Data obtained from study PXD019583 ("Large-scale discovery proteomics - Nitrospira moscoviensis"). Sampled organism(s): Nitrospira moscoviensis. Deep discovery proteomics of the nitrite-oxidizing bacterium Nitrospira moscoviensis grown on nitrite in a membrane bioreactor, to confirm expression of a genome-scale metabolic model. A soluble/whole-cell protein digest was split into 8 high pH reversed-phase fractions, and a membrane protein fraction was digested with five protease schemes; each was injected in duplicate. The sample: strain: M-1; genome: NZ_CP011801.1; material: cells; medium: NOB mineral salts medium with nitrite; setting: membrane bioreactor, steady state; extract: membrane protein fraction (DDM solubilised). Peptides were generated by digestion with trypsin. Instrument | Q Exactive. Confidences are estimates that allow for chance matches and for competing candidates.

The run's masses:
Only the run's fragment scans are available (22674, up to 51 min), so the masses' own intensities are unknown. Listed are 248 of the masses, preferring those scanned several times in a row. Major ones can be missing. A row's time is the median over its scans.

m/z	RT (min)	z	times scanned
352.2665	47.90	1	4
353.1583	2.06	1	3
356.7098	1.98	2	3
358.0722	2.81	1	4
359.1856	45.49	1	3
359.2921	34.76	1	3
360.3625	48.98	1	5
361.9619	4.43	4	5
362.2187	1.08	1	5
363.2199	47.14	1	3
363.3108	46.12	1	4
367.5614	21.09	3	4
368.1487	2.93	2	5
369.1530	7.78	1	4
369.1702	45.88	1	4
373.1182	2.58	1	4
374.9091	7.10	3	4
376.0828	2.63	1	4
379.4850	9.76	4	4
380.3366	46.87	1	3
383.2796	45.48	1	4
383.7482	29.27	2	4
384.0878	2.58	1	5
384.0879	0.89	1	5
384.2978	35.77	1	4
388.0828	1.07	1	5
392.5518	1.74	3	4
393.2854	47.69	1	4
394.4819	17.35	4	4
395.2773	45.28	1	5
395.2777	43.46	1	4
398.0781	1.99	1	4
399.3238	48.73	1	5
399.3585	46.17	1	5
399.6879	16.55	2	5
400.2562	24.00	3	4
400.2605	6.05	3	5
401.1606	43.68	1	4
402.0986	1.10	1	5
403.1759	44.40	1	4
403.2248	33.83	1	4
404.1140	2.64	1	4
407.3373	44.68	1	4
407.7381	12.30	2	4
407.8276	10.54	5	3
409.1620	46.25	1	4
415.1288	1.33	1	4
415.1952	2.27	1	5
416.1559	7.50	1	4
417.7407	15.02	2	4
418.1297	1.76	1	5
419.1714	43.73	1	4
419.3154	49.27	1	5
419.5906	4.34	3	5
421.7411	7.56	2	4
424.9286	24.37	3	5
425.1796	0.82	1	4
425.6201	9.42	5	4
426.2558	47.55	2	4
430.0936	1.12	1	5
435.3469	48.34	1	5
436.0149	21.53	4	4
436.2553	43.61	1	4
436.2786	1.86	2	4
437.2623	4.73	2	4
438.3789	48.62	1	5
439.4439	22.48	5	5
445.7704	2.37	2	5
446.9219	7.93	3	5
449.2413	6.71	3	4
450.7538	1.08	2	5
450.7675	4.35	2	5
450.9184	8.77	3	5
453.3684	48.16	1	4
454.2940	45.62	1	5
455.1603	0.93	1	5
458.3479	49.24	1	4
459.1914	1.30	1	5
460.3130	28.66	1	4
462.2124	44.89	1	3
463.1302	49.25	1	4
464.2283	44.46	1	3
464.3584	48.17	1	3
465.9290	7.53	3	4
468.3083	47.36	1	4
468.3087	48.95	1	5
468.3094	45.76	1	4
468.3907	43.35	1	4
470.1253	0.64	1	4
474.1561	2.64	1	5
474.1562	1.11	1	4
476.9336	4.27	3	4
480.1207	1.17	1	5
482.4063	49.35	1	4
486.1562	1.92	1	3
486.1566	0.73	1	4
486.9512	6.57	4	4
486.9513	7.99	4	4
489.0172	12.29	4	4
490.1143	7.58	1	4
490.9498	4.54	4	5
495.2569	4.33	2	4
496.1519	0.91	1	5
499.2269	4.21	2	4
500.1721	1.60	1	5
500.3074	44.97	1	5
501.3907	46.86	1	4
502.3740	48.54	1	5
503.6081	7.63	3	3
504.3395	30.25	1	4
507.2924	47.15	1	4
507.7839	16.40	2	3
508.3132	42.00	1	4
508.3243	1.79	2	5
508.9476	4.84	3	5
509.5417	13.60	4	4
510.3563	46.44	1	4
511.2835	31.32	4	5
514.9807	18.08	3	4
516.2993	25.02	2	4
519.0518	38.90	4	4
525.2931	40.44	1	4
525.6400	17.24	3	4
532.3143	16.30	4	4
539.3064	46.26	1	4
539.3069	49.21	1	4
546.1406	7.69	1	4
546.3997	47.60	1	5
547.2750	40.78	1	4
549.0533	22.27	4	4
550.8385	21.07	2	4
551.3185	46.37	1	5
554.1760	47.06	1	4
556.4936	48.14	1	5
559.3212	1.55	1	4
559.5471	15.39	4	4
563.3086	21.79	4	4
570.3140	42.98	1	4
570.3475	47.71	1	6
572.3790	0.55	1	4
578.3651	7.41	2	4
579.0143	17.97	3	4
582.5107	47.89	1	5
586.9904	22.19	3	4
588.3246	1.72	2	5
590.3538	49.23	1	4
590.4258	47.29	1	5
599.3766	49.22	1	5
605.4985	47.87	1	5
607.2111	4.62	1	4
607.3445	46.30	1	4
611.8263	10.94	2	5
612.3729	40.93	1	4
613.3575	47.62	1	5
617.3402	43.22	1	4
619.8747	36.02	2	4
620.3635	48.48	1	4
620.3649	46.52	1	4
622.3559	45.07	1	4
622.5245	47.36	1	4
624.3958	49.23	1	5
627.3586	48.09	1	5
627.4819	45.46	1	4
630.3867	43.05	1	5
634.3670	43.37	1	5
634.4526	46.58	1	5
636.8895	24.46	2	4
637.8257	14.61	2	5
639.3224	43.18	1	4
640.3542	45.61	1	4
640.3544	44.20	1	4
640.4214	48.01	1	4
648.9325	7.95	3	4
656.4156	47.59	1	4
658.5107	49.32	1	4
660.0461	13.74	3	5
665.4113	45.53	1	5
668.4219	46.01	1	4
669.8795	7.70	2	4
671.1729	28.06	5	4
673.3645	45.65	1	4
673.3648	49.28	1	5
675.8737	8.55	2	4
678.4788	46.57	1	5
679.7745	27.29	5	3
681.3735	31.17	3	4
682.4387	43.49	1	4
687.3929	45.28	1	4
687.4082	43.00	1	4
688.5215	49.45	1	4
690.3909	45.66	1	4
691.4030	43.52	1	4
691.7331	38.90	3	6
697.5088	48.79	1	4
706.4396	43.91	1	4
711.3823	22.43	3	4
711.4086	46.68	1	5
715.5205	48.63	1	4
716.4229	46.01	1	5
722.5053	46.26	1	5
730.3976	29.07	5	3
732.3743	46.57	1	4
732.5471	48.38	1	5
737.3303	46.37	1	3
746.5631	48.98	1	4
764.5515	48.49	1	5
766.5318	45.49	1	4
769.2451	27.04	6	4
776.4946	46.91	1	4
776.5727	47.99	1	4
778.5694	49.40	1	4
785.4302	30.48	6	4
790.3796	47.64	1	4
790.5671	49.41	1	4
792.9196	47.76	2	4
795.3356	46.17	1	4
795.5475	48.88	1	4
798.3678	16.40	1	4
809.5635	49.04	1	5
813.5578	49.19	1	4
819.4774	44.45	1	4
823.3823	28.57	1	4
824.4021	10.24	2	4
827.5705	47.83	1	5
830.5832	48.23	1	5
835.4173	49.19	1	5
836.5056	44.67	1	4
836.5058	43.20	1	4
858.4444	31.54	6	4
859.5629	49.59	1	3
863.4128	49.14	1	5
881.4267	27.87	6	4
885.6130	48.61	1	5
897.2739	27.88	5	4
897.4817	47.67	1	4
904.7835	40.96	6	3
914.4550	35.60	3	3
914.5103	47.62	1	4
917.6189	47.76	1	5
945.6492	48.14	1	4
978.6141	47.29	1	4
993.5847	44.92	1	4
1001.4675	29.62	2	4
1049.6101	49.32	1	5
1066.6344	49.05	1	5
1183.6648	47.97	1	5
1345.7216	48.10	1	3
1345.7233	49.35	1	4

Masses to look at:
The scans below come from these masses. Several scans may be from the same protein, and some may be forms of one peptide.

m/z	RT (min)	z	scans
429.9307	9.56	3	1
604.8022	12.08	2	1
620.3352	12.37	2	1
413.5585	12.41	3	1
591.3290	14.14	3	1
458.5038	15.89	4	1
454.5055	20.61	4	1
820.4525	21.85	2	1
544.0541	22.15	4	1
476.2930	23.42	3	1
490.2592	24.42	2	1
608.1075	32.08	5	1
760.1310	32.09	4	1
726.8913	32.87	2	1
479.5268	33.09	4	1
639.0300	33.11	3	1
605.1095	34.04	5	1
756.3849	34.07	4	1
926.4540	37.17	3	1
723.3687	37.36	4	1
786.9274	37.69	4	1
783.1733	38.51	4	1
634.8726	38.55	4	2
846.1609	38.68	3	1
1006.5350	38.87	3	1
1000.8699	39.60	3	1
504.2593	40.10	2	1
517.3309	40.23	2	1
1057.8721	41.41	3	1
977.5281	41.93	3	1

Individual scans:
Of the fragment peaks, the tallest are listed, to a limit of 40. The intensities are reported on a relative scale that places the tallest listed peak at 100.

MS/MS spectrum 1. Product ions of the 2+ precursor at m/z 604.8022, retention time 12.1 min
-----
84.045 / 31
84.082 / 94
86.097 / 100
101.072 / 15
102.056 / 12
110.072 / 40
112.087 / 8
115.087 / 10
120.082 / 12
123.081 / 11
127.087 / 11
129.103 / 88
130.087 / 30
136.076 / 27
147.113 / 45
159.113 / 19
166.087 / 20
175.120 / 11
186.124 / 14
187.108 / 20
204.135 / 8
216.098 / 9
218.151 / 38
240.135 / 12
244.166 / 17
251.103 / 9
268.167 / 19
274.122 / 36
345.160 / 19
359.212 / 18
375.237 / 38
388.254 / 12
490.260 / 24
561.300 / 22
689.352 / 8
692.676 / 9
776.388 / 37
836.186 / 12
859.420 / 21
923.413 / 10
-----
Ions assigned:
84.045 → imm(Q-NH3)
86.097 → imm(L/I)
101.072 → imm(Q)
112.087 → imm(R-NH3)
159.113 → a(2)+
175.120 → y(1)+
187.108 → b(2)+
268.167 → b(3)-H2O+
375.237 → y(3)+
490.260 → y(4)+
561.300 → y(5)+
689.352 → y(6)+
776.388 → y(7)+
923.413 → y(8)+
Top hit: VSVM[Oxidation]SQAN[Deamidated]SLR [almost certain]
Protein: Cell shape-determining protein MreB (mreB, A0A0K2G8L5)

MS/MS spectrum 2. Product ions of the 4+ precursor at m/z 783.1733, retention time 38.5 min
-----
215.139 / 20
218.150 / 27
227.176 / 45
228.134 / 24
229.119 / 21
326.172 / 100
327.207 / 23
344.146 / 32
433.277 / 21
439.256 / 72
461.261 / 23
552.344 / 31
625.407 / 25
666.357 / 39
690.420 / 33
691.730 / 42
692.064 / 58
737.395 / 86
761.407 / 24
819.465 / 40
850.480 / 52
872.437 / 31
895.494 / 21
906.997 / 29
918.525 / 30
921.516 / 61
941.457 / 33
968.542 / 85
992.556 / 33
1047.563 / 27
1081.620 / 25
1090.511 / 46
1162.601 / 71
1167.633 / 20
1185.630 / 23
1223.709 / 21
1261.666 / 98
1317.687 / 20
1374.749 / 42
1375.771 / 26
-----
Ions assigned:
227.176 → b(2)+
228.134 → IGG internal
326.172 → PVE internal
344.146 → VDE internal
433.277 → y(4)+
439.256 → PVEL internal
552.344 → PVELI internal
690.420 → y(7)+
819.465 → y(8)+
906.997 → y(17)++
918.525 → y(9)+
1047.563 → y(10)+
1162.601 → y(11)+
1167.633 → b(12)-H2O+
1185.630 → b(12)+
1261.666 → y(12)+
1374.749 → y(13)+
Top hit: IIGGPRVYGGQSMPVELIVDEVESGLTGKK with an M+1 precursor [highly likely]
Protein: Pyruvate:ferredoxin oxidoreductase alpha subunit (forA, A0A0K2G835)

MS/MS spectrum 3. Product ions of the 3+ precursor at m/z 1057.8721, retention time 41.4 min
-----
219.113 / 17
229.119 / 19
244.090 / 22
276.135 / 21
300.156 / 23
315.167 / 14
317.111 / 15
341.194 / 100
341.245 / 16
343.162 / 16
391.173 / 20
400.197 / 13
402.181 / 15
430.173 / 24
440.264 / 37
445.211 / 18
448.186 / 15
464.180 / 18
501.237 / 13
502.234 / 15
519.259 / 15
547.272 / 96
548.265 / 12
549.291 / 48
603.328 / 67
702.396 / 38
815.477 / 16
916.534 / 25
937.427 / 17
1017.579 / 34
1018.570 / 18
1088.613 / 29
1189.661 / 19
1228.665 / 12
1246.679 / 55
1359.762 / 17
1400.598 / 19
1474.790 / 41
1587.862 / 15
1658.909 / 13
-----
Ions assigned:
219.113 → FA internal
229.119 → DL internal
276.135 → b(3)+
300.156 → DLA internal
317.111 → SND internal
341.194 → y(3)+
343.162 → NDL internal
400.197 → YVH internal
430.173 → b(5)-H2O+
440.264 → y(4)+
448.186 → b(5)+
464.180 → FSND internal
603.328 → y(5)+
702.396 → y(6)+
815.477 → y(7)+
916.534 → y(8)+
937.427 → b(9)+
1017.579 → y(9)+
1088.613 → y(10)+
1189.661 → y(11)+
1228.665 → y(12)-H2O+
1246.679 → y(12)+
1359.762 → y(13)+
1400.598 → b(13)+
1474.790 → y(14)+
1587.862 → y(15)+
1658.909 → y(16)+
Top hit: GFAGDVFGWFSNDLAIDLGTATTLVYVHGK [almost certain]
Protein: Cell shape-determining protein MreB (mreB, A0A0K2G8L5)

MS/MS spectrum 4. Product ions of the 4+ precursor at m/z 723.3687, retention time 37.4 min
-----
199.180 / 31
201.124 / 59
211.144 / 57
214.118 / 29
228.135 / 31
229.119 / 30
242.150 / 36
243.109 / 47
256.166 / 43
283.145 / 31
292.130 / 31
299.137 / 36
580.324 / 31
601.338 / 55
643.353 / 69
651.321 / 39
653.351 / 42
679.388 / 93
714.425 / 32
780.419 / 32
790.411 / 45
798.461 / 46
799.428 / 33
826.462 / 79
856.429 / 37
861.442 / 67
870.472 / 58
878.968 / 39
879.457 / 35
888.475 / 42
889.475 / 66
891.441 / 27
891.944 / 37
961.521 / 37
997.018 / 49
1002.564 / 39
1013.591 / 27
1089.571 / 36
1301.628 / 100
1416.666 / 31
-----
Ions assigned:
201.124 → y(2)-H2O+
243.109 → GGQ internal
601.338 → b(6)+
651.321 → y(11)++
653.351 → y(5)+
714.425 → b(7)+
790.411 → y(6)+
861.442 → y(7)+
870.472 → b(9)-H2O+
888.475 → b(9)+
889.475 → b(9)+ 13C
891.441 → b(18)-H2O++
891.944 → b(18)-NH3++
1089.571 → y(9)+
1301.628 → y(11)+
Top hit: KSTNVALSSIMGGQVNPDEVAHFMRSI with an M+2 precursor [about even]; KSTNVALSSIMGGQVN[Deamidated]PDEVAHFMRSI with an M+1 precursor [less likely]
Protein: Pyruvate:ferredoxin oxidoreductase alpha subunit (forA, A0A0K2G835)

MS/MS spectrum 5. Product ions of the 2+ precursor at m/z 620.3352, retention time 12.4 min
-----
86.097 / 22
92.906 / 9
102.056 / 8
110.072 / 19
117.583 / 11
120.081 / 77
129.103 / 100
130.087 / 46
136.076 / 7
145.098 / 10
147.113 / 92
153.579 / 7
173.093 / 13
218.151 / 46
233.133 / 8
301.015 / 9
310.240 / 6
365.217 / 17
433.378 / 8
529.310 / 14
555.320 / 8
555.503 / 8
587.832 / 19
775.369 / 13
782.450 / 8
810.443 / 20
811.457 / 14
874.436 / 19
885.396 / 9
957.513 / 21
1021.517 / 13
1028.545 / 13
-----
Ions assigned:
102.056 → imm(E)
120.081 → imm(F)
129.103 → y(1)-H2O+
130.087 → y(1)-NH3+
145.098 → a(2)+
147.113 → y(1)+
173.093 → b(2)+
218.151 → y(2)+
365.217 → y(3)+
587.832 → precursor-CH4SO++
775.369 → b(7)+
874.436 → b(8)+
957.513 → b(9)-CH4SO+
1021.517 → b(9)+
Top hit: TAERVM[Oxidation]AVFAK with an M+1 precursor [almost certain]
Protein: Protein-export membrane protein SecF (secF, A0A0K2GGR1)

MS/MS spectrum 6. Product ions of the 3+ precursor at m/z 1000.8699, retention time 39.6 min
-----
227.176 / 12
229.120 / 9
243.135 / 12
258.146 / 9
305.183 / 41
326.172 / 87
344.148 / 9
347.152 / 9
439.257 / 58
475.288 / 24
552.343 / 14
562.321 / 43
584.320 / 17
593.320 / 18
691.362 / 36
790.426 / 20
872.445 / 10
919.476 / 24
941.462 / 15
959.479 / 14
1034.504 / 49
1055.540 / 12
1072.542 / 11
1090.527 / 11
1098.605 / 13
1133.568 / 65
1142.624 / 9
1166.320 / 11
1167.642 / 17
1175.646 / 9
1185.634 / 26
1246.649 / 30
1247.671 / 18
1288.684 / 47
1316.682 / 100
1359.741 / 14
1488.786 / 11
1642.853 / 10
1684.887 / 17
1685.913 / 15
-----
Ions assigned:
227.176 → b(2)+
229.120 → VE internal
243.135 → EL internal
258.146 → SGL internal
305.183 → y(3)+
326.172 → PVE internal
344.148 → VDE internal
439.257 → PVEL internal
475.288 → y(5)+
552.343 → PVELI internal
562.321 → y(6)+
584.320 → b(12)-H2O++
593.320 → b(12)++
691.362 → y(7)+
790.426 → y(8)+
919.476 → y(9)+
1034.504 → y(10)+
1098.605 → b(11)+
1133.568 → y(11)+
1167.642 → b(12)-H2O+
1185.634 → b(12)+
1246.649 → y(12)+
1288.684 → a(13)+
1316.682 → b(13)+
1359.741 → y(13)+
1488.786 → y(14)+
1684.887 → y(16)+
Top hit: IIGGPRVYGGQSMPVELIVDEVESGLTGK [highly likely]
Protein: Pyruvate:ferredoxin oxidoreductase alpha subunit (forA, A0A0K2G835)

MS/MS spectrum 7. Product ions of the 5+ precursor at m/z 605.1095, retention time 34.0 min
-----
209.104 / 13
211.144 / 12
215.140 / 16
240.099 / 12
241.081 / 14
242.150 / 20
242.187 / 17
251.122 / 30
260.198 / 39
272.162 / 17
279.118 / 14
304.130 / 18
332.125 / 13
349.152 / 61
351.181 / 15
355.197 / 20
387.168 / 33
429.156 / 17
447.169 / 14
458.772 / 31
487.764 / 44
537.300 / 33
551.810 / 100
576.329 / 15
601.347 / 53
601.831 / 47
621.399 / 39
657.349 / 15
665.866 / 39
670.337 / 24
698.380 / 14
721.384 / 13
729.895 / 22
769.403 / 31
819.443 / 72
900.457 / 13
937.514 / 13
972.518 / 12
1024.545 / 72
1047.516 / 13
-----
Ions assigned:
242.150 → AAV internal
332.125 → b(3)-NH3+
349.152 → b(3)+
458.772 → y(8)++
551.810 → y(9)++
601.347 → y(10)++
657.349 → y(11)-NH3++
665.866 → y(11)++
721.384 → y(12)-NH3++
729.895 → y(12)++
Top hit: SNFMAYNIHAVWQQEVWAAVERSRK with an M+1 precursor [more likely than not]; SNFMAYNIHAVWQ[Deamidated]QEVWAAVERSRK [less likely]
Protein: Pyruvate:ferredoxin oxidoreductase alpha subunit (forA, A0A0K2G835)

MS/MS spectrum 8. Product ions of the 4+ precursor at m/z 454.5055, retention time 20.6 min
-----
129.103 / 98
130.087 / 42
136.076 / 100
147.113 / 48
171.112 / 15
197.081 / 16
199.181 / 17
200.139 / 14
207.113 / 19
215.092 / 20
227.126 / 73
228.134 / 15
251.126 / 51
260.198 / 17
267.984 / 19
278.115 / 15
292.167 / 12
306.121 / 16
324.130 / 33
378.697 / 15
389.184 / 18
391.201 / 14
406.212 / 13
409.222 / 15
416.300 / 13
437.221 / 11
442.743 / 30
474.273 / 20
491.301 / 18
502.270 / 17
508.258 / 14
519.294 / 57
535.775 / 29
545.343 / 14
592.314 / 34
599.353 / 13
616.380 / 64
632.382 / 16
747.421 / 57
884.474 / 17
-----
Ions assigned:
129.103 → y(1)-H2O+
130.087 → y(1)-NH3+
136.076 → imm(Y)
147.113 → y(1)+
171.112 → IG internal
200.139 → y(3)-NH3++
228.134 → NL internal
260.198 → y(2)+
278.115 → YN internal
292.167 → b(2)+
306.121 → GEH-H2O internal
324.130 → GEH internal
389.184 → b(3)-NH3+
391.201 → YNL internal
406.212 → b(3)+
416.300 → y(3)+
442.743 → y(7)++
491.301 → a(4)+
502.270 → b(4)-NH3+
519.294 → b(4)+
535.775 → y(9)++
545.343 → y(4)+
592.314 → y(10)++
599.353 → y(5)-NH3+
616.380 → y(5)+
632.382 → b(5)+
747.421 → y(6)+
884.474 → y(7)+
Top hit: KYNLLIGEHMAERIK [almost certain]
Protein: Cell shape-determining protein MreB (mreB, A0A0K2G8L5)

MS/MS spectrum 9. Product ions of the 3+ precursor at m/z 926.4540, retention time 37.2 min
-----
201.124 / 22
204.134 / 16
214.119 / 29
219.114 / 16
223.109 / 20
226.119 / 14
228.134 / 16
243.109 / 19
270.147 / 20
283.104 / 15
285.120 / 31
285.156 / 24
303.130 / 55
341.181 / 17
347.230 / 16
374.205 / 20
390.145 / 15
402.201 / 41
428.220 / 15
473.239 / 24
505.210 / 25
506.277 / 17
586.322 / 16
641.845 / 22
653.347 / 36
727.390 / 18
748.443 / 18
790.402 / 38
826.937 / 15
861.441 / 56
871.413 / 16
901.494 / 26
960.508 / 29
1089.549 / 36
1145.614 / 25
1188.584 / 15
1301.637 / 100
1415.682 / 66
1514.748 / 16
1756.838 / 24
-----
Ions assigned:
201.124 → y(2)-H2O+
214.119 → NV internal
228.134 → QV internal
243.109 → GGQ internal
285.120 → b(3)-H2O+
285.156 → NVA internal
303.130 → b(3)+
374.205 → a(4)+
390.145 → M[Oxidation]GGQ internal
402.201 → b(4)+
473.239 → b(5)+
506.277 → y(4)+
586.322 → b(6)+
653.347 → y(5)+
790.402 → y(6)+
861.441 → y(7)+
960.508 → y(8)+
1089.549 → y(9)+
1301.637 → y(11)+
1415.682 → y(12)+
1514.748 → y(13)+
1756.838 → y(16)+
Top hit: STNVALSSIM[Oxidation]GGQVNPDEVAHFMRSI with an M+1 precursor [almost certain]
Protein: Pyruvate:ferredoxin oxidoreductase alpha subunit (forA, A0A0K2G835)

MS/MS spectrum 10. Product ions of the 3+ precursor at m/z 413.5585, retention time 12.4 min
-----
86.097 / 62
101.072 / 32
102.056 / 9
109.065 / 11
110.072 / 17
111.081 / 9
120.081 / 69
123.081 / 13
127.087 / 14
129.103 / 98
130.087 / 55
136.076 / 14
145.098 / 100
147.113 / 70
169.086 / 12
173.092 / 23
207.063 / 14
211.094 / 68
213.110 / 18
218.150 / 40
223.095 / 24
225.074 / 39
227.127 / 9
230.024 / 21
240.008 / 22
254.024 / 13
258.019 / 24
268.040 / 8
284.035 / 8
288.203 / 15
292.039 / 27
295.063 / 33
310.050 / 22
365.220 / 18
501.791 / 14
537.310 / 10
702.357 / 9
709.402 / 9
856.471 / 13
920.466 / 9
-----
Ions assigned:
102.056 → imm(E)
120.081 → imm(F)
129.103 → y(1)-H2O+
130.087 → y(1)-NH3+
145.098 → a(2)+
147.113 → y(1)+
173.092 → b(2)+
218.150 → y(2)+
365.220 → y(3)+
Top hit: TAERVM[Oxidation]AVFAK [more likely than not]
Protein: Protein-export membrane protein SecF (secF, A0A0K2GGR1), if the peptide is right

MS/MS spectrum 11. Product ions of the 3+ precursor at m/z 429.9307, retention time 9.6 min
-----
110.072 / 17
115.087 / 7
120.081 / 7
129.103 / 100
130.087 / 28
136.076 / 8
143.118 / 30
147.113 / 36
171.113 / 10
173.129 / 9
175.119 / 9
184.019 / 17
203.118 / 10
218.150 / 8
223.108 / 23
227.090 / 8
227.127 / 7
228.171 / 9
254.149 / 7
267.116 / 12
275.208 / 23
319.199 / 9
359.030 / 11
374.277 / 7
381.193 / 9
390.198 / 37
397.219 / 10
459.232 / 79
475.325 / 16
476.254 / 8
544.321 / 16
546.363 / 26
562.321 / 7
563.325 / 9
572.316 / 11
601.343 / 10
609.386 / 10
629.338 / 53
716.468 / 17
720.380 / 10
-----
Ions assigned:
129.103 → y(1)-H2O+
130.087 → y(1)-NH3+
147.113 → y(1)+
275.208 → y(2)+
374.277 → y(3)+
459.232 → b(5)+
475.325 → y(4)+
544.321 → a(6)+
546.363 → y(5)+
572.316 → b(6)+
601.343 → a(7)+
629.338 → b(7)+
716.468 → y(7)+
Top hit: RSGTGLGLATVKK [almost certain]
Protein: histidine kinase (NITMOv2_0569, A0A0K2G7U8)

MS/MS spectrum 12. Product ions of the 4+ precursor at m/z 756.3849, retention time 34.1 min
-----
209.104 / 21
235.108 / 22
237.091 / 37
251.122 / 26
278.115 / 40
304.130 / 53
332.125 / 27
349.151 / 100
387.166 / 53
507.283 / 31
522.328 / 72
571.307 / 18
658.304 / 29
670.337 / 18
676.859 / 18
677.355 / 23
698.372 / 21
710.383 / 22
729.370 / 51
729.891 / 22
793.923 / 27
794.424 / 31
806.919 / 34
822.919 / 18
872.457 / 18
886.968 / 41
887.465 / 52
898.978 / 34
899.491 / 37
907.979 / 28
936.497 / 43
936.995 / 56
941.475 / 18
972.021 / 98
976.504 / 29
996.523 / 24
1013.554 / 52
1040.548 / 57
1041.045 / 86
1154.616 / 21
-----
Ions assigned:
332.125 → b(3)-NH3+
349.151 → b(3)+
729.891 → y(12)++
793.923 → y(13)++
794.424 → y(13)++ 13C
886.968 → y(14)++
887.465 → y(14)++ 13C
936.497 → y(15)++
936.995 → y(15)++ 13C
972.021 → y(16)++
1040.548 → y(17)++
1041.045 → y(17)++ 13C
Top hit: SNFMAYNIHAVWQQEVWAAVERSRK with an M+2 precursor [highly likely]
Protein: Pyruvate:ferredoxin oxidoreductase alpha subunit (forA, A0A0K2G835)

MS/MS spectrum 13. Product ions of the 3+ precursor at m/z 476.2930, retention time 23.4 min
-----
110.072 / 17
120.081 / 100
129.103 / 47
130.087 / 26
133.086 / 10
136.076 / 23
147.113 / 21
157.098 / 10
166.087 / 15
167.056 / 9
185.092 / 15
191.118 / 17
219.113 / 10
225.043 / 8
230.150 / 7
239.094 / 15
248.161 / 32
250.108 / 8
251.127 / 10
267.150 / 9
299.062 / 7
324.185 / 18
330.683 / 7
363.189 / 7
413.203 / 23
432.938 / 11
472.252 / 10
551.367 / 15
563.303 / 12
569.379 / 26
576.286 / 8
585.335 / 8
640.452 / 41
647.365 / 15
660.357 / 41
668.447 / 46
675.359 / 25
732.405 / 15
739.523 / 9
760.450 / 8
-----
Ions assigned:
120.081 → b(2)-NH3++
129.103 → y(1)-H2O+
130.087 → y(1)-NH3+
147.113 → y(1)+
157.098 → PS-CO internal
185.092 → PS internal
230.150 → y(2)-H2O+
248.161 → y(2)+
330.683 → y(6)++
363.189 → y(3)+
413.203 → PSLD internal
551.367 → b(5)-H2O+
563.303 → y(5)+
569.379 → b(5)+
640.452 → a(6)+
660.357 → y(6)+
668.447 → b(6)+
Top hit: VRIISVVPSLDTK [almost certain]
Protein: Putative thiol peroxidase (Modular protein) (NITMOv2_1093, A0A0K2G9J1)

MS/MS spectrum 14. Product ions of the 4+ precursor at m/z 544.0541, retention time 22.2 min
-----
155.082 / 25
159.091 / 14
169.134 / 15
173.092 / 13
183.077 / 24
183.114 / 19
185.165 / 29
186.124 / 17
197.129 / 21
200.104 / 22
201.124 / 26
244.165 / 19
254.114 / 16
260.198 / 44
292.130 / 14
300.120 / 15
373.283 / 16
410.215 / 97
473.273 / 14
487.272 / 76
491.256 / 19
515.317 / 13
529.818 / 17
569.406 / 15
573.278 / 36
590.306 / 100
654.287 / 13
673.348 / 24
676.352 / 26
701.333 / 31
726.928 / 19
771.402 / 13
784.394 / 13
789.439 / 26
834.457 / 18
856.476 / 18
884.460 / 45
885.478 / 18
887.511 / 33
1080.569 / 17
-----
Ions assigned:
173.092 → a(2)+
183.077 → b(2)-H2O+
254.114 → b(3)-H2O+
260.198 → y(2)+
373.283 → y(3)+
410.215 → b(4)-H2O+
569.406 → y(5)+
573.278 → b(5)-H2O+
701.333 → b(6)-H2O+
726.928 → y(13)++
Top hit: EAARYQPTDARTLEPVILK with an M+2 precursor [about even]
Protein: histidine kinase (NITMOv2_0569, A0A0K2G7U8), if the peptide is right

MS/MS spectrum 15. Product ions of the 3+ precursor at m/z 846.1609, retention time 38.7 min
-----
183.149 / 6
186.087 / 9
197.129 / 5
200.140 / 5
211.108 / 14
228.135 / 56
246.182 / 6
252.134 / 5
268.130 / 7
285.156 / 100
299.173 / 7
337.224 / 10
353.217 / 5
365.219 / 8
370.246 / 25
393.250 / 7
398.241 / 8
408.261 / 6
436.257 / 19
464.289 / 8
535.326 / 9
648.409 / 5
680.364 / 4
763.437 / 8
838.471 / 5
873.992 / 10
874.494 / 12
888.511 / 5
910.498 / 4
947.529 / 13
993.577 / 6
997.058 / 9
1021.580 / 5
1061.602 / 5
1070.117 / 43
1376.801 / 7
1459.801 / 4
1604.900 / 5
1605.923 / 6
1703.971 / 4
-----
Ions assigned:
186.087 → QG internal
197.129 → y(3)++
200.140 → a(2)+
211.108 → b(2)-NH3+
228.135 → b(2)+
246.182 → y(2)+
252.134 → PGP internal
268.130 → b(3)-NH3+
285.156 → b(3)+
299.173 → QGI internal
365.219 → IPGP internal
370.246 → a(4)+
393.250 → y(3)+
398.241 → b(4)+
436.257 → PGPLA internal
464.289 → y(4)+
535.326 → PGPLAV internal
680.364 → y(6)+
1021.580 → y(19)++
1061.602 → y(20)-NH3++
1070.117 → y(20)++
1376.801 → y(12)+
1604.900 → y(14)+
1703.971 → y(15)+
Top hit: VQGIPGPLAVLDKARVELSEAFVK [highly likely]
Protein: Nitrate ABC transporter, integral membrane subunit (Modular protein) (nrtB, A0A0K2G9T2)

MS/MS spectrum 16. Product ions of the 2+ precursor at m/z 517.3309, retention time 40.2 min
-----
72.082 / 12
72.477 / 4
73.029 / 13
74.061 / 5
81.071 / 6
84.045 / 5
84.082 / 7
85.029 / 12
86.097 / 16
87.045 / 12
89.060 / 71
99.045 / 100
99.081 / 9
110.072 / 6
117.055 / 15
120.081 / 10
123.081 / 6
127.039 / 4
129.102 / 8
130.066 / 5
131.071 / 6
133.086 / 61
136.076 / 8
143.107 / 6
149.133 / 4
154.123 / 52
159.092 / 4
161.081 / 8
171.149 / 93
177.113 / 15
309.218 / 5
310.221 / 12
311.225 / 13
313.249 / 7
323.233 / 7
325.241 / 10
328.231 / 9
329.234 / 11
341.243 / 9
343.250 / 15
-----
Ions assigned: -
Top hit: not identified

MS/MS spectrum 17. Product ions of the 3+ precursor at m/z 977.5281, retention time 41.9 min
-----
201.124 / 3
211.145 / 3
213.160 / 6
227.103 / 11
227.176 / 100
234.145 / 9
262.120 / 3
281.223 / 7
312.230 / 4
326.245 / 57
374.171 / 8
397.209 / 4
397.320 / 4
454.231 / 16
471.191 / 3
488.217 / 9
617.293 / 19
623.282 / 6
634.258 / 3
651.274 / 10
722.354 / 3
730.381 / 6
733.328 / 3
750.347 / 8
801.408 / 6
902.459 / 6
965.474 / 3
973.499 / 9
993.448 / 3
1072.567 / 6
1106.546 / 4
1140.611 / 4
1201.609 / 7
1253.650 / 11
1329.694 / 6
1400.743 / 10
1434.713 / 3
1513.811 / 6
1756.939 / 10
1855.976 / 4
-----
Ions assigned:
213.160 → IV internal
227.103 → PE internal
227.176 → b(2)+
234.145 → y(2)+
262.120 → FN internal
312.230 → IVV internal
326.245 → b(3)+
374.171 → PEF internal
397.209 → y(3)+
454.231 → y(4)+
471.191 → YGYS internal
488.217 → PEFN internal
617.293 → y(5)+
651.274 → PEFNY internal
730.381 → y(6)+
750.347 → PEFNYV internal
801.408 → y(7)+
902.459 → y(8)+
973.499 → y(9)+
1072.567 → y(10)+
1201.609 → y(11)+
1253.650 → y(22)++
1329.694 → y(12)+
1400.743 → y(13)+
1513.811 → y(14)+
1756.939 → y(16)+
1855.976 → y(17)+
Top hit: LIVVPEFNYVGWLAKEVATAIYGYSK [almost certain]
Protein: Pyruvate:ferredoxin oxidoreductase alpha subunit (forA, A0A0K2G835)

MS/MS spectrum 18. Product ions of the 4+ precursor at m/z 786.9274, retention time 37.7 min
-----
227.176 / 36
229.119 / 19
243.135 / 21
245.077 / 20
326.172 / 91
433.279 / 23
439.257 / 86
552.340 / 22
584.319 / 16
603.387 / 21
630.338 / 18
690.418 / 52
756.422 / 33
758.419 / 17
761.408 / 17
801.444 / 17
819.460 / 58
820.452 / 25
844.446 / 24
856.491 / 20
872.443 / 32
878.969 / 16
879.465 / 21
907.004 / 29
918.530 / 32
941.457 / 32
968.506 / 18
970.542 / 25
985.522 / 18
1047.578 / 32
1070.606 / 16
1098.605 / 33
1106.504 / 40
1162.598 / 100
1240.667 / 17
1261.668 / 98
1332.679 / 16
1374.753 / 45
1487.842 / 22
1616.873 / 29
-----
Ions assigned:
227.176 → b(2)+
229.119 → VE internal
243.135 → EL internal
245.077 → DE internal
326.172 → PVE internal
433.279 → y(4)+
439.257 → PVEL internal
552.340 → PVELI internal
584.319 → b(12)-H2O++
603.387 → y(6)+
630.338 → PRVYGG internal
690.418 → y(7)+
801.444 → y(8)-H2O+
819.460 → y(8)+
907.004 → y(17)++
918.530 → y(9)+
970.542 → b(10)+
1047.578 → y(10)+
1098.605 → b(11)+
1162.598 → y(11)+
1261.668 → y(12)+
1332.679 → b(13)+
1374.753 → y(13)+
1487.842 → y(14)+
1616.873 → y(15)+
Top hit: IIGGPRVYGGQSM[Oxidation]PVELIVDEVESGLTGKK [highly likely]
Protein: Pyruvate:ferredoxin oxidoreductase alpha subunit (forA, A0A0K2G835)

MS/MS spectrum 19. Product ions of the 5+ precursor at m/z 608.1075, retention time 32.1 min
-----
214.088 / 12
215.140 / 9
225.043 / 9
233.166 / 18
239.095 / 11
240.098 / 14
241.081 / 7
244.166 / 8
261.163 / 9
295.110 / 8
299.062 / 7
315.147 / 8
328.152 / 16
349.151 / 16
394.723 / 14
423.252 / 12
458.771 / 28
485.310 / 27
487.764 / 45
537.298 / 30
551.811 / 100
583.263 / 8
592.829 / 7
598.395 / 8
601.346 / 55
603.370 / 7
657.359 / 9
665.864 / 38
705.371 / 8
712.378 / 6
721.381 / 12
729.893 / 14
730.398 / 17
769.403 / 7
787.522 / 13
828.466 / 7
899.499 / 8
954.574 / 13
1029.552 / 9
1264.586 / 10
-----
Ions assigned:
295.110 → FM[Oxidation] internal
315.147 → WQ internal
349.151 → b(3)+
423.252 → y(7)++
458.771 → y(8)++
551.811 → y(9)++
583.263 → b(10)++
592.829 → y(10)-NH3++
601.346 → y(10)++
657.359 → y(11)-NH3++
665.864 → y(11)++
721.381 → y(12)-NH3++
729.893 → y(12)++
730.398 → y(12)++ 13C
828.466 → y(7)-NH3+
899.499 → y(8)-NH3+
1264.586 → b(11)+
Top hit: SNFM[Oxidation]AYNIHAVWQQEVWAAVERSRK [highly likely]
Protein: Pyruvate:ferredoxin oxidoreductase alpha subunit (forA, A0A0K2G835)

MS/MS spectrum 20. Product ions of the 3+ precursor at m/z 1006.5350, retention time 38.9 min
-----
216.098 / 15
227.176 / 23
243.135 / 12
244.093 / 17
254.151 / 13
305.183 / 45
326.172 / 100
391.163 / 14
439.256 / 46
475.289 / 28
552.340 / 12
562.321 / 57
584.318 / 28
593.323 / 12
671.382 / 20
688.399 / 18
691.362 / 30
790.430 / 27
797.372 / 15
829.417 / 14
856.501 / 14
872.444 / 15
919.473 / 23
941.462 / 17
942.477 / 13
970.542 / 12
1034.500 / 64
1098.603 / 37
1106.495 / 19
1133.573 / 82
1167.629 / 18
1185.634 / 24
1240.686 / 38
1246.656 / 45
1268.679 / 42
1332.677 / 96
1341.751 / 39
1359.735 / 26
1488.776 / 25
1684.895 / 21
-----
Ions assigned:
216.098 → QS internal
227.176 → b(2)+
243.135 → EL internal
305.183 → y(3)+
326.172 → PVE internal
439.256 → PVEL internal
475.289 → y(5)+
552.340 → PVELI internal
562.321 → y(6)+
584.318 → b(12)-H2O++
593.323 → b(12)++
691.362 → y(7)+
790.430 → y(8)+
829.417 → b(16)++
856.501 → b(8)+
919.473 → y(9)+
970.542 → b(10)+
1034.500 → y(10)+
1098.603 → b(11)+
1133.573 → y(11)+
1167.629 → b(12)-H2O+
1185.634 → b(12)+
1246.656 → y(12)+
1268.679 → b(13)-CH4SO+
1332.677 → b(13)+
1359.735 → y(13)+
1488.776 → y(14)+
1684.895 → y(16)+
Top hit: IIGGPRVYGGQSM[Oxidation]PVELIVDEVESGLTGK with an M+1 precursor [almost certain]
Protein: Pyruvate:ferredoxin oxidoreductase alpha subunit (forA, A0A0K2G835)

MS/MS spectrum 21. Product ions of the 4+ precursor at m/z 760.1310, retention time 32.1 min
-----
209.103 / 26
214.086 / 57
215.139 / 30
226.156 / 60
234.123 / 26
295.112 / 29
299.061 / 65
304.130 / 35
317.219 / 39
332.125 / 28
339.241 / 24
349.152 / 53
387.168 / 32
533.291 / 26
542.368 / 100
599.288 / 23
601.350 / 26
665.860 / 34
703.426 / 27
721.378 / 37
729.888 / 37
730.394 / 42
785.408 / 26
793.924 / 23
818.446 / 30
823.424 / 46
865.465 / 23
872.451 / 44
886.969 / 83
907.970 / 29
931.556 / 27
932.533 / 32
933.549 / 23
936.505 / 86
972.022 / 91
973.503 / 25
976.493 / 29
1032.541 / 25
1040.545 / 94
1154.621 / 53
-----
Ions assigned:
332.125 → b(3)-NH3+
349.152 → b(3)+
601.350 → y(10)++
665.860 → y(11)++
721.378 → y(12)-NH3++
729.888 → y(12)++
730.394 → y(12)++ 13C
785.408 → y(13)-NH3++
793.924 → y(13)++
886.969 → y(14)++
936.505 → y(15)++
972.022 → y(16)++
1040.545 → y(17)++
Top hit: SNFM[Oxidation]AYNIHAVWQQEVWAAVERSRK with an M+1 precursor [highly likely]
Protein: Pyruvate:ferredoxin oxidoreductase alpha subunit (forA, A0A0K2G835)

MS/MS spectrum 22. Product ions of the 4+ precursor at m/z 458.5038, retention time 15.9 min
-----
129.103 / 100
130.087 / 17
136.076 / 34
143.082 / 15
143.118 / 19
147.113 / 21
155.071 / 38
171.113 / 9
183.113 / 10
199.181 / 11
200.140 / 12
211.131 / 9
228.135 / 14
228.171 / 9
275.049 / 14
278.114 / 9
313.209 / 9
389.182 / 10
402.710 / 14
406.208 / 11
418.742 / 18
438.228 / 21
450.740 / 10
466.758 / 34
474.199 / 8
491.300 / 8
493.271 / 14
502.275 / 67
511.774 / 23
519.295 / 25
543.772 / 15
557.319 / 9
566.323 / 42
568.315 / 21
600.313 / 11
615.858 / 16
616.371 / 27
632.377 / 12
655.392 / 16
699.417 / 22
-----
Compared with scan 8, the neutral mass is about 15.99 Da heavier. Recurring here: that scan's b(3)+, b(4)+, b(5)+, y(1)+ and y(5)+. Shifted by that mass, divided by the ion's charge: that scan's y(7)++ to 450.740, y(9)++ to 543.772, y(10)++ to 600.313.
Ions assigned:
129.103 → y(1)-H2O+
130.087 → y(1)-NH3+
136.076 → imm(Y)
147.113 → y(1)+
200.140 → y(3)-NH3++
389.182 → b(3)-NH3+
406.208 → b(3)+
418.742 → y(7)-CH4SO++
450.740 → y(7)++
491.300 → a(4)+
511.774 → y(9)-CH4SO++
519.295 → b(4)+
543.772 → y(9)++
568.315 → y(10)-CH4SO++
600.313 → y(10)++
616.371 → y(5)+
632.377 → b(5)+
699.417 → y(6)-CH4SO+
Top hit: KYNLLIGEHM[Oxidation]AERIK [almost certain]
Protein: Cell shape-determining protein MreB (mreB, A0A0K2G8L5)

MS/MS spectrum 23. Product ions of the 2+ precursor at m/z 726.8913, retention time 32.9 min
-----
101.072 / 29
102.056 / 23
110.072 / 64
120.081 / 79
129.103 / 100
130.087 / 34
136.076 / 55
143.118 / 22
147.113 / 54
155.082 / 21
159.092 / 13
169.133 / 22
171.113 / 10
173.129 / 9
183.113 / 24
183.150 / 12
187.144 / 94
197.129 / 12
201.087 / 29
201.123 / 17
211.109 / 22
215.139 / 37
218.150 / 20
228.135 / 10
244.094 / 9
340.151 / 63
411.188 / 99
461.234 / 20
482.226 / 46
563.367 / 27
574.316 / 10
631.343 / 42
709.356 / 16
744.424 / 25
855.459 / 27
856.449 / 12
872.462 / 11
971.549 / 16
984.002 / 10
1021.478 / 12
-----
Ions assigned:
101.072 → imm(Q)
102.056 → imm(E)
129.103 → y(1)-H2O+
130.087 → y(1)-NH3+
143.118 → AV-CO internal
147.113 → y(1)+
171.113 → AV internal
183.113 → a(2)+
201.087 → EA internal
201.123 → y(2)-NH3+
211.109 → b(2)+
218.150 → y(2)+
228.135 → VQ internal
244.094 → DQ internal
340.151 → b(3)+
411.188 → b(4)+
461.234 → y(4)+
482.226 → b(5)+
574.316 → y(5)+
631.343 → y(6)+
709.356 → b(7)+
744.424 → y(7)+
855.459 → y(8)-NH3+
971.549 → y(9)+
Top hit: [Gln->pyro-Glu]-QVEAAVQLGIDQAK [almost certain]
Protein: HigA2-like helix-turn-helix domain-containing protein (NITMOv2_4364, A0A0K2GIG5)

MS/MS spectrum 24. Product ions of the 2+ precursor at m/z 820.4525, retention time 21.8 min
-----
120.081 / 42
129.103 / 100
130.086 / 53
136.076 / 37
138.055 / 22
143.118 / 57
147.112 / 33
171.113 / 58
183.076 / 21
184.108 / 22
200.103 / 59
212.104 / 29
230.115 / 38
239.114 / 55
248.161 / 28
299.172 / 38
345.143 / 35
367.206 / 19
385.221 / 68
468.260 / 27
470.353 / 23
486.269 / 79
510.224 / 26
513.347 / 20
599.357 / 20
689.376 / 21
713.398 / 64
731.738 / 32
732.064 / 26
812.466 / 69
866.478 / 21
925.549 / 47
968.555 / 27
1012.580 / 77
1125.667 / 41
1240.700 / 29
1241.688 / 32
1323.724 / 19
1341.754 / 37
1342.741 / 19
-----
Ions assigned:
129.103 → y(1)-H2O+
130.086 → y(1)-NH3+
143.118 → a(2)+
147.112 → y(1)+
171.113 → b(2)+
200.103 → AQ internal
212.104 → QT-H2O internal
230.115 → QT internal
239.114 → TH internal
248.161 → y(2)+
299.172 → b(3)+
345.143 → QTD internal
367.206 → y(3)-H2O+
385.221 → y(3)+
468.260 → y(4)-H2O+
486.269 → y(4)+
599.357 → y(5)+
713.398 → y(6)+
812.466 → y(7)+
925.549 → y(8)+
1012.580 → y(9)+
1125.667 → y(10)+
1240.700 → y(11)+
1323.724 → y(12)-H2O+
1341.754 → y(12)+
Top hit: VAQTDLSLVNITHTK [highly likely]
Protein: Putative thiol peroxidase (Modular protein) (NITMOv2_1093, A0A0K2G9J1)

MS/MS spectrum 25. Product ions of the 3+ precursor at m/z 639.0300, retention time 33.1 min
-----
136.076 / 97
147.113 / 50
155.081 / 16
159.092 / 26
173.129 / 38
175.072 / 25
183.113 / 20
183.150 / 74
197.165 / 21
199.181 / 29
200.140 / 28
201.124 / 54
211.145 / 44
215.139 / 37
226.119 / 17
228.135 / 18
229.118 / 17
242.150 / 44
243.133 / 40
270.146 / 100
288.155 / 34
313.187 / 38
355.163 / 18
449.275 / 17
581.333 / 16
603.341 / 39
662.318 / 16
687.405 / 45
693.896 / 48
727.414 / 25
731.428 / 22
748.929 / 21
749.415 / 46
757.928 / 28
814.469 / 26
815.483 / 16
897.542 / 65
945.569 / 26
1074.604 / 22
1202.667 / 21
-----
Ions assigned:
147.113 → y(1)+
159.092 → imm(W)
175.072 → b(2)+
270.146 → b(3)-H2O+
288.155 → b(3)+
313.187 → LQA internal
603.341 → y(5)+
693.896 → y(12)++
731.428 → y(6)+
748.929 → y(13)-H2O++
749.415 → y(13)-NH3++
757.928 → y(13)++
814.469 → y(14)++
945.569 → y(8)+
1074.604 → y(9)+
1202.667 → y(10)+
Top hit: SSLLQALQETIKGRGWK [almost certain]
Protein: HigA2-like helix-turn-helix domain-containing protein (NITMOv2_4364, A0A0K2GIG5)

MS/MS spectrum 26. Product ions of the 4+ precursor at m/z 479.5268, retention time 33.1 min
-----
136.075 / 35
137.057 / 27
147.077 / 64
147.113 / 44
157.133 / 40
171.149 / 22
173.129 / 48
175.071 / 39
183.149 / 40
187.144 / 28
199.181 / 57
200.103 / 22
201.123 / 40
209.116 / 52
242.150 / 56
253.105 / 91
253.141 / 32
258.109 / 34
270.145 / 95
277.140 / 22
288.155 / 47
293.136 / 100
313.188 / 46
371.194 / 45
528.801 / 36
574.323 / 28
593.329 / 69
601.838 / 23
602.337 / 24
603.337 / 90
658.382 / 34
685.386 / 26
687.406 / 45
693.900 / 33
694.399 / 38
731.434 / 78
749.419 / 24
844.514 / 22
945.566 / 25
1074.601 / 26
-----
Same neutral mass as scan 25, at another charge and at about the same time. The peaks in common include scan 25's b(2)+, b(3)+, y(1)+, y(5)+, y(6)+, y(8)+, y(9)+ and y(12)++.
Ions assigned:
147.077 → a(2)+
147.113 → y(1)+
173.129 → SL-CO internal
175.071 → b(2)+
200.103 → QA internal
201.123 → SL internal
242.150 → LQ internal
258.109 → QE internal
270.145 → b(3)-H2O+
288.155 → b(3)+
313.188 → LQA internal
371.194 → LQE internal
528.801 → y(9)-H2O++
593.329 → y(10)-NH3++
601.838 → y(10)++
602.337 → y(10)++ 13C
603.337 → y(5)+
658.382 → y(11)++
685.386 → b(13)++
693.900 → y(12)++
694.399 → y(12)++ 13C
731.434 → y(6)+
749.419 → y(13)-NH3++
844.514 → y(7)+
945.566 → y(8)+
1074.601 → y(9)+
Top hit: SSLLQALQETIKGRGWK [almost certain]
Protein: HigA2-like helix-turn-helix domain-containing protein (NITMOv2_4364, A0A0K2GIG5)

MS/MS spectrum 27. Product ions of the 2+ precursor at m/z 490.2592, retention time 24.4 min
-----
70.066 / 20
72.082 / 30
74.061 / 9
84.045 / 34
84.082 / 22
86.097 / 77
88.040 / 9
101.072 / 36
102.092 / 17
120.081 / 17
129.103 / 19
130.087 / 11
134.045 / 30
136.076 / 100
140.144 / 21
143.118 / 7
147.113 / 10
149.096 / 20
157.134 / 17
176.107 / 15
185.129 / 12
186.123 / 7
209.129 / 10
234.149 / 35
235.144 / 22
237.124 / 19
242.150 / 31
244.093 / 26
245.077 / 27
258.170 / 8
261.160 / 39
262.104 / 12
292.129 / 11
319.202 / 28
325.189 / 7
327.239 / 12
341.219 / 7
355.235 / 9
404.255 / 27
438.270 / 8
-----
Ions assigned:
72.082 → imm(V)
74.061 → imm(T)
84.045 → imm(Q-NH3)
86.097 → imm(L/I)
88.040 → imm(D)
101.072 → imm(Q)
134.045 → y(1)+
136.076 → imm(Y)
157.134 → a(2)+
185.129 → b(2)+
242.150 → b(3)+
244.093 → y(2)-H2O+
245.077 → y(2)-NH3+
262.104 → y(2)+
292.129 → YQ internal
327.239 → a(4)+
341.219 → AGLV internal
355.235 → b(4)+
Top hit: LAGLVTYQD [almost certain]
Protein: Nitrate ABC transporter, integral membrane subunit (Modular protein) (nrtB, A0A0K2G9T2)

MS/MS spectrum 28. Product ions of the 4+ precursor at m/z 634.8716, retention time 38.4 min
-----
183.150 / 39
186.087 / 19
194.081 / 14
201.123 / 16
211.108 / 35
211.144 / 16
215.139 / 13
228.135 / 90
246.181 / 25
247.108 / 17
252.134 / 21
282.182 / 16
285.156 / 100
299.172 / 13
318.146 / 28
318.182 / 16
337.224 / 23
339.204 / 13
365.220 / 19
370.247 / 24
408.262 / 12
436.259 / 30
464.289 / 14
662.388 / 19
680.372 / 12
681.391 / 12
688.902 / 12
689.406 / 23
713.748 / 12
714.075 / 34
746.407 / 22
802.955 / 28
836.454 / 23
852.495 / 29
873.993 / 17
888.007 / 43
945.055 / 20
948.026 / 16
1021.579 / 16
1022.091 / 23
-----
The same neutral mass as scan 15, in a different charge state and at about the same time. The peaks in common include that scan's b(2)+, b(3)+, y(2)+, y(4)+, y(6)+ and y(19)++.
Ions assigned:
183.150 → IP-CO internal
186.087 → QG internal
201.123 → LS internal
211.108 → b(2)-NH3+
211.144 → IP internal
228.135 → b(2)+
246.181 → y(2)+
252.134 → PGP internal
282.182 → PLA internal
285.156 → b(3)+
299.172 → QGI internal
318.182 → AFV internal
339.204 → GPLA internal
365.220 → IPGP internal
436.259 → PGPLA internal
464.289 → y(4)+
662.388 → y(18)+++
680.372 → y(6)+
681.391 → y(19)+++
688.902 → y(12)++
713.748 → y(20)+++
746.407 → y(13)++
802.955 → y(14)++
852.495 → y(15)++
888.007 → y(16)++
1021.579 → y(19)++
Top hit: VQGIPGPLAVLDKARVELSEAFVK [almost certain]
Protein: Nitrate ABC transporter, integral membrane subunit (Modular protein) (nrtB, A0A0K2G9T2)

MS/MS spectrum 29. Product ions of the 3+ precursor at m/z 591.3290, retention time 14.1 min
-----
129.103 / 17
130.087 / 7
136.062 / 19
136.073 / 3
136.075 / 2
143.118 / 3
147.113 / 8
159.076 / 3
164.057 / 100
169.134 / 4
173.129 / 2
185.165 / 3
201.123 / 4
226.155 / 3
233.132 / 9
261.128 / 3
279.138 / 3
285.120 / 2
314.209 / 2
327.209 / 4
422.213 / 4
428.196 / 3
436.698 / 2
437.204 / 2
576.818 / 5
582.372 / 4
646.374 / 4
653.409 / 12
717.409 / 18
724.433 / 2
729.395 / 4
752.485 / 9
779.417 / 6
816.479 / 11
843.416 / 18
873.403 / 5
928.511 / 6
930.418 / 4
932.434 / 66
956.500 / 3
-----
Ions assigned:
129.103 → y(1)-H2O+
130.087 → y(1)-NH3+
147.113 → y(1)+
233.132 → a(2)+
261.128 → b(2)+
422.213 → b(8)++
582.372 → y(5)-CH4SO+
646.374 → y(5)+
653.409 → y(6)-CH4SO+
717.409 → y(6)+
779.417 → b(8)-CH4SO+
816.479 → y(7)+
843.416 → b(8)+
928.511 → a(9)+
956.500 → b(9)+
Top hit: M[Oxidation]LGRTPGNIVAVRPM[Oxidation]K [highly likely]
Protein: Cell shape-determining protein MreB (mreB, A0A0K2G8L5)

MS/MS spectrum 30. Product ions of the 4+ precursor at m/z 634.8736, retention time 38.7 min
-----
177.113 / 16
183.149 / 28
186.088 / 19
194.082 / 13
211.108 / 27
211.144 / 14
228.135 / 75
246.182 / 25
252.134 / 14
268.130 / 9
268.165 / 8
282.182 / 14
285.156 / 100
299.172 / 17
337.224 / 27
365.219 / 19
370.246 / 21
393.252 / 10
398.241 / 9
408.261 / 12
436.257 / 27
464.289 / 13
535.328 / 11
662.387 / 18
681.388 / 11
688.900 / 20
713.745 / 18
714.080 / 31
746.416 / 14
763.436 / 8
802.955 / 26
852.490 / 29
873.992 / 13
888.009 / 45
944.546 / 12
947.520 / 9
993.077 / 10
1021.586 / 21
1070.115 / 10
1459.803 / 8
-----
The same neutral mass as scan 15, at another charge and at about the same time. Recurring here: scan 15's b(2)+, b(3)+, b(4)+, y(2)+, y(3)+, y(4)+, y(19)++ and y(20)++.
Ions assigned:
183.149 → IP-CO internal
186.088 → QG internal
211.108 → b(2)-NH3+
211.144 → IP internal
228.135 → b(2)+
246.182 → y(2)+
252.134 → PGP internal
268.130 → b(3)-NH3+
268.165 → GIP internal
282.182 → PLA internal
285.156 → b(3)+
299.172 → QGI internal
365.219 → IPGP internal
370.246 → a(4)+
393.252 → y(3)+
398.241 → b(4)+
436.257 → PGPLA internal
464.289 → y(4)+
535.328 → PGPLAV internal
662.387 → y(18)+++
681.388 → y(19)+++
688.900 → y(12)++
713.745 → y(20)+++
714.080 → y(20)+++ 13C
746.416 → y(13)++
802.955 → y(14)++
852.490 → y(15)++
888.009 → y(16)++
944.546 → y(17)++
993.077 → y(18)++
1021.586 → y(19)++
1070.115 → y(20)++
Top hit: VQGIPGPLAVLDKARVELSEAFVK [highly likely]
Protein: Nitrate ABC transporter, integral membrane subunit (Modular protein) (nrtB, A0A0K2G9T2)

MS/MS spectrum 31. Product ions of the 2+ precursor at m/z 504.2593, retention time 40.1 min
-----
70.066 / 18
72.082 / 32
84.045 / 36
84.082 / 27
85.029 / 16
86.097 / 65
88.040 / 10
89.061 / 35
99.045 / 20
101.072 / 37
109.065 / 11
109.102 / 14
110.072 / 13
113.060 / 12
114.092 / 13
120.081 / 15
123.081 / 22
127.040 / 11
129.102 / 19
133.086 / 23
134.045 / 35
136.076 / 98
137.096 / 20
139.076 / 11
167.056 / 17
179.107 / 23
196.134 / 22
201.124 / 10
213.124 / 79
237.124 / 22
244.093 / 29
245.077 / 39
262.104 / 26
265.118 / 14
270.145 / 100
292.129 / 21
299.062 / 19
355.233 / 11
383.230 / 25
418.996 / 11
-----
Relative to scan 27, the neutral mass is about 28.00 Da heavier. Shared peaks include scan 27's y(1)+ and y(2)+. Shifted by that mass: scan 27's b(2)+ to 213.124, b(3)+ to 270.145, b(4)+ to 383.230.
Ions assigned:
72.082 → imm(V)
84.045 → imm(Q-NH3)
86.097 → imm(L/I)
88.040 → imm(D)
101.072 → imm(Q)
114.092 → a(1)+
134.045 → y(1)+
136.076 → imm(Y)
201.124 → VT internal
213.124 → b(2)+
237.124 → TY-CO internal
244.093 → y(2)-H2O+
245.077 → y(2)-NH3+
262.104 → y(2)+
265.118 → TY internal
270.145 → b(3)+
292.129 → YQ internal
355.233 → a(4)+
383.230 → b(4)+
Top hit: [Formyl]-LAGLVTYQD [highly likely]
Protein: Nitrate ABC transporter, integral membrane subunit (Modular protein) (nrtB, A0A0K2G9T2)

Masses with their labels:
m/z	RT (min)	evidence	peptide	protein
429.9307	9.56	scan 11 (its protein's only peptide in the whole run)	RSGTGLGLATVKK	histidine kinase (A0A0K2G7U8) (rests on one peptide)
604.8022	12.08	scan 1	VSVM[Oxidation]SQAN[Deamidated]SLR	mreB
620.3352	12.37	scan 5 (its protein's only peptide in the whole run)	TAERVM[Oxidation]AVFAK with an M+1 precursor	secF (rests on one peptide)
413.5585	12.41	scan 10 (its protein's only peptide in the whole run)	TAERVM[Oxidation]AVFAK (uncertain)	secF, if the peptide is right (rests on one peptide)
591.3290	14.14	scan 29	M[Oxidation]LGRTPGNIVAVRPM[Oxidation]K	mreB
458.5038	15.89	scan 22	KYNLLIGEHM[Oxidation]AERIK	mreB
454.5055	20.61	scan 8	KYNLLIGEHMAERIK	mreB
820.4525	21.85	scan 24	VAQTDLSLVNITHTK	Putative thiol peroxidase (Modular protein) (A0A0K2G9J1)
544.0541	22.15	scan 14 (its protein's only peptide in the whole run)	EAARYQPTDARTLEPVILK with an M+2 precursor (uncertain)	histidine kinase (A0A0K2G7U8), if the peptide is right (rests on one peptide)
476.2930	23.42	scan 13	VRIISVVPSLDTK	Putative thiol peroxidase (Modular protein) (A0A0K2G9J1)
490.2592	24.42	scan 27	LAGLVTYQD	nrtB
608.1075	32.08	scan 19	SNFM[Oxidation]AYNIHAVWQQEVWAAVERSRK	forA
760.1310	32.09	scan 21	SNFM[Oxidation]AYNIHAVWQQEVWAAVERSRK with an M+1 precursor	forA
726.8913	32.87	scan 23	[Gln->pyro-Glu]-QVEAAVQLGIDQAK	HigA2-like helix-turn-helix domain-containing protein (A0A0K2GIG5)
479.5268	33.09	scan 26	SSLLQALQETIKGRGWK	HigA2-like helix-turn-helix domain-containing protein (A0A0K2GIG5)
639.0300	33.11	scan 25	SSLLQALQETIKGRGWK	HigA2-like helix-turn-helix domain-containing protein (A0A0K2GIG5)
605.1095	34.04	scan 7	SNFMAYNIHAVWQQEVWAAVERSRK with an M+1 precursor (uncertain)	forA
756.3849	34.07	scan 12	SNFMAYNIHAVWQQEVWAAVERSRK with an M+2 precursor	forA
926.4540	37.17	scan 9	STNVALSSIM[Oxidation]GGQVNPDEVAHFMRSI with an M+1 precursor	forA
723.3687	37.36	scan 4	KSTNVALSSIMGGQVNPDEVAHFMRSI with an M+2 precursor (uncertain)	forA
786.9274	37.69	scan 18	IIGGPRVYGGQSM[Oxidation]PVELIVDEVESGLTGKK	forA
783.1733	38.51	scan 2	IIGGPRVYGGQSMPVELIVDEVESGLTGKK with an M+1 precursor	forA
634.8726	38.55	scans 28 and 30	VQGIPGPLAVLDKARVELSEAFVK	nrtB
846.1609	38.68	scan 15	VQGIPGPLAVLDKARVELSEAFVK	nrtB
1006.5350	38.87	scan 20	IIGGPRVYGGQSM[Oxidation]PVELIVDEVESGLTGK with an M+1 precursor	forA
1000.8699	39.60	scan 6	IIGGPRVYGGQSMPVELIVDEVESGLTGK	forA
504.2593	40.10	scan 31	[Formyl]-LAGLVTYQD	nrtB
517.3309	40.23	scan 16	unlabelled	-
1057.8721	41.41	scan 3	GFAGDVFGWFSNDLAIDLGTATTLVYVHGK	mreB
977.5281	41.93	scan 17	LIVVPEFNYVGWLAKEVATAIYGYSK	forA

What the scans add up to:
- Scans 1, 3, 8, 22 and 29: 4 peptides of Cell shape-determining protein MreB (mreB, A0A0K2G8L5). These scans cover residues 2-31, 60-75, 202-216 and 339-349 of its 349 residues.
- Scans 2, 4, 6, 7, 9, 12, 17, 18, 19, 20 and 21: 6 peptides of Pyruvate:ferredoxin oxidoreductase alpha subunit (forA, A0A0K2G835). These scans cover residues 266-290, 361-386 and 389-444 of its 444 residues.
- Scans 13 and 24: 2 peptides of Putative thiol peroxidase (Modular protein) (NITMOv2_1093, A0A0K2G9J1). These scans cover residues 77-91 and 96-108 of its 220 residues.
- Scans 15, 27, 28, 30 and 31: 2 peptides of Nitrate ABC transporter, integral membrane subunit (Modular protein) (nrtB, A0A0K2G9T2). These scans cover residues 99-122 and 317-325 of its 325 residues.
- Scans 23, 25 and 26: 2 peptides of HigA2-like helix-turn-helix domain-containing protein (NITMOv2_4364, A0A0K2GIG5). These scans cover residues 31-61 of its 117 residues.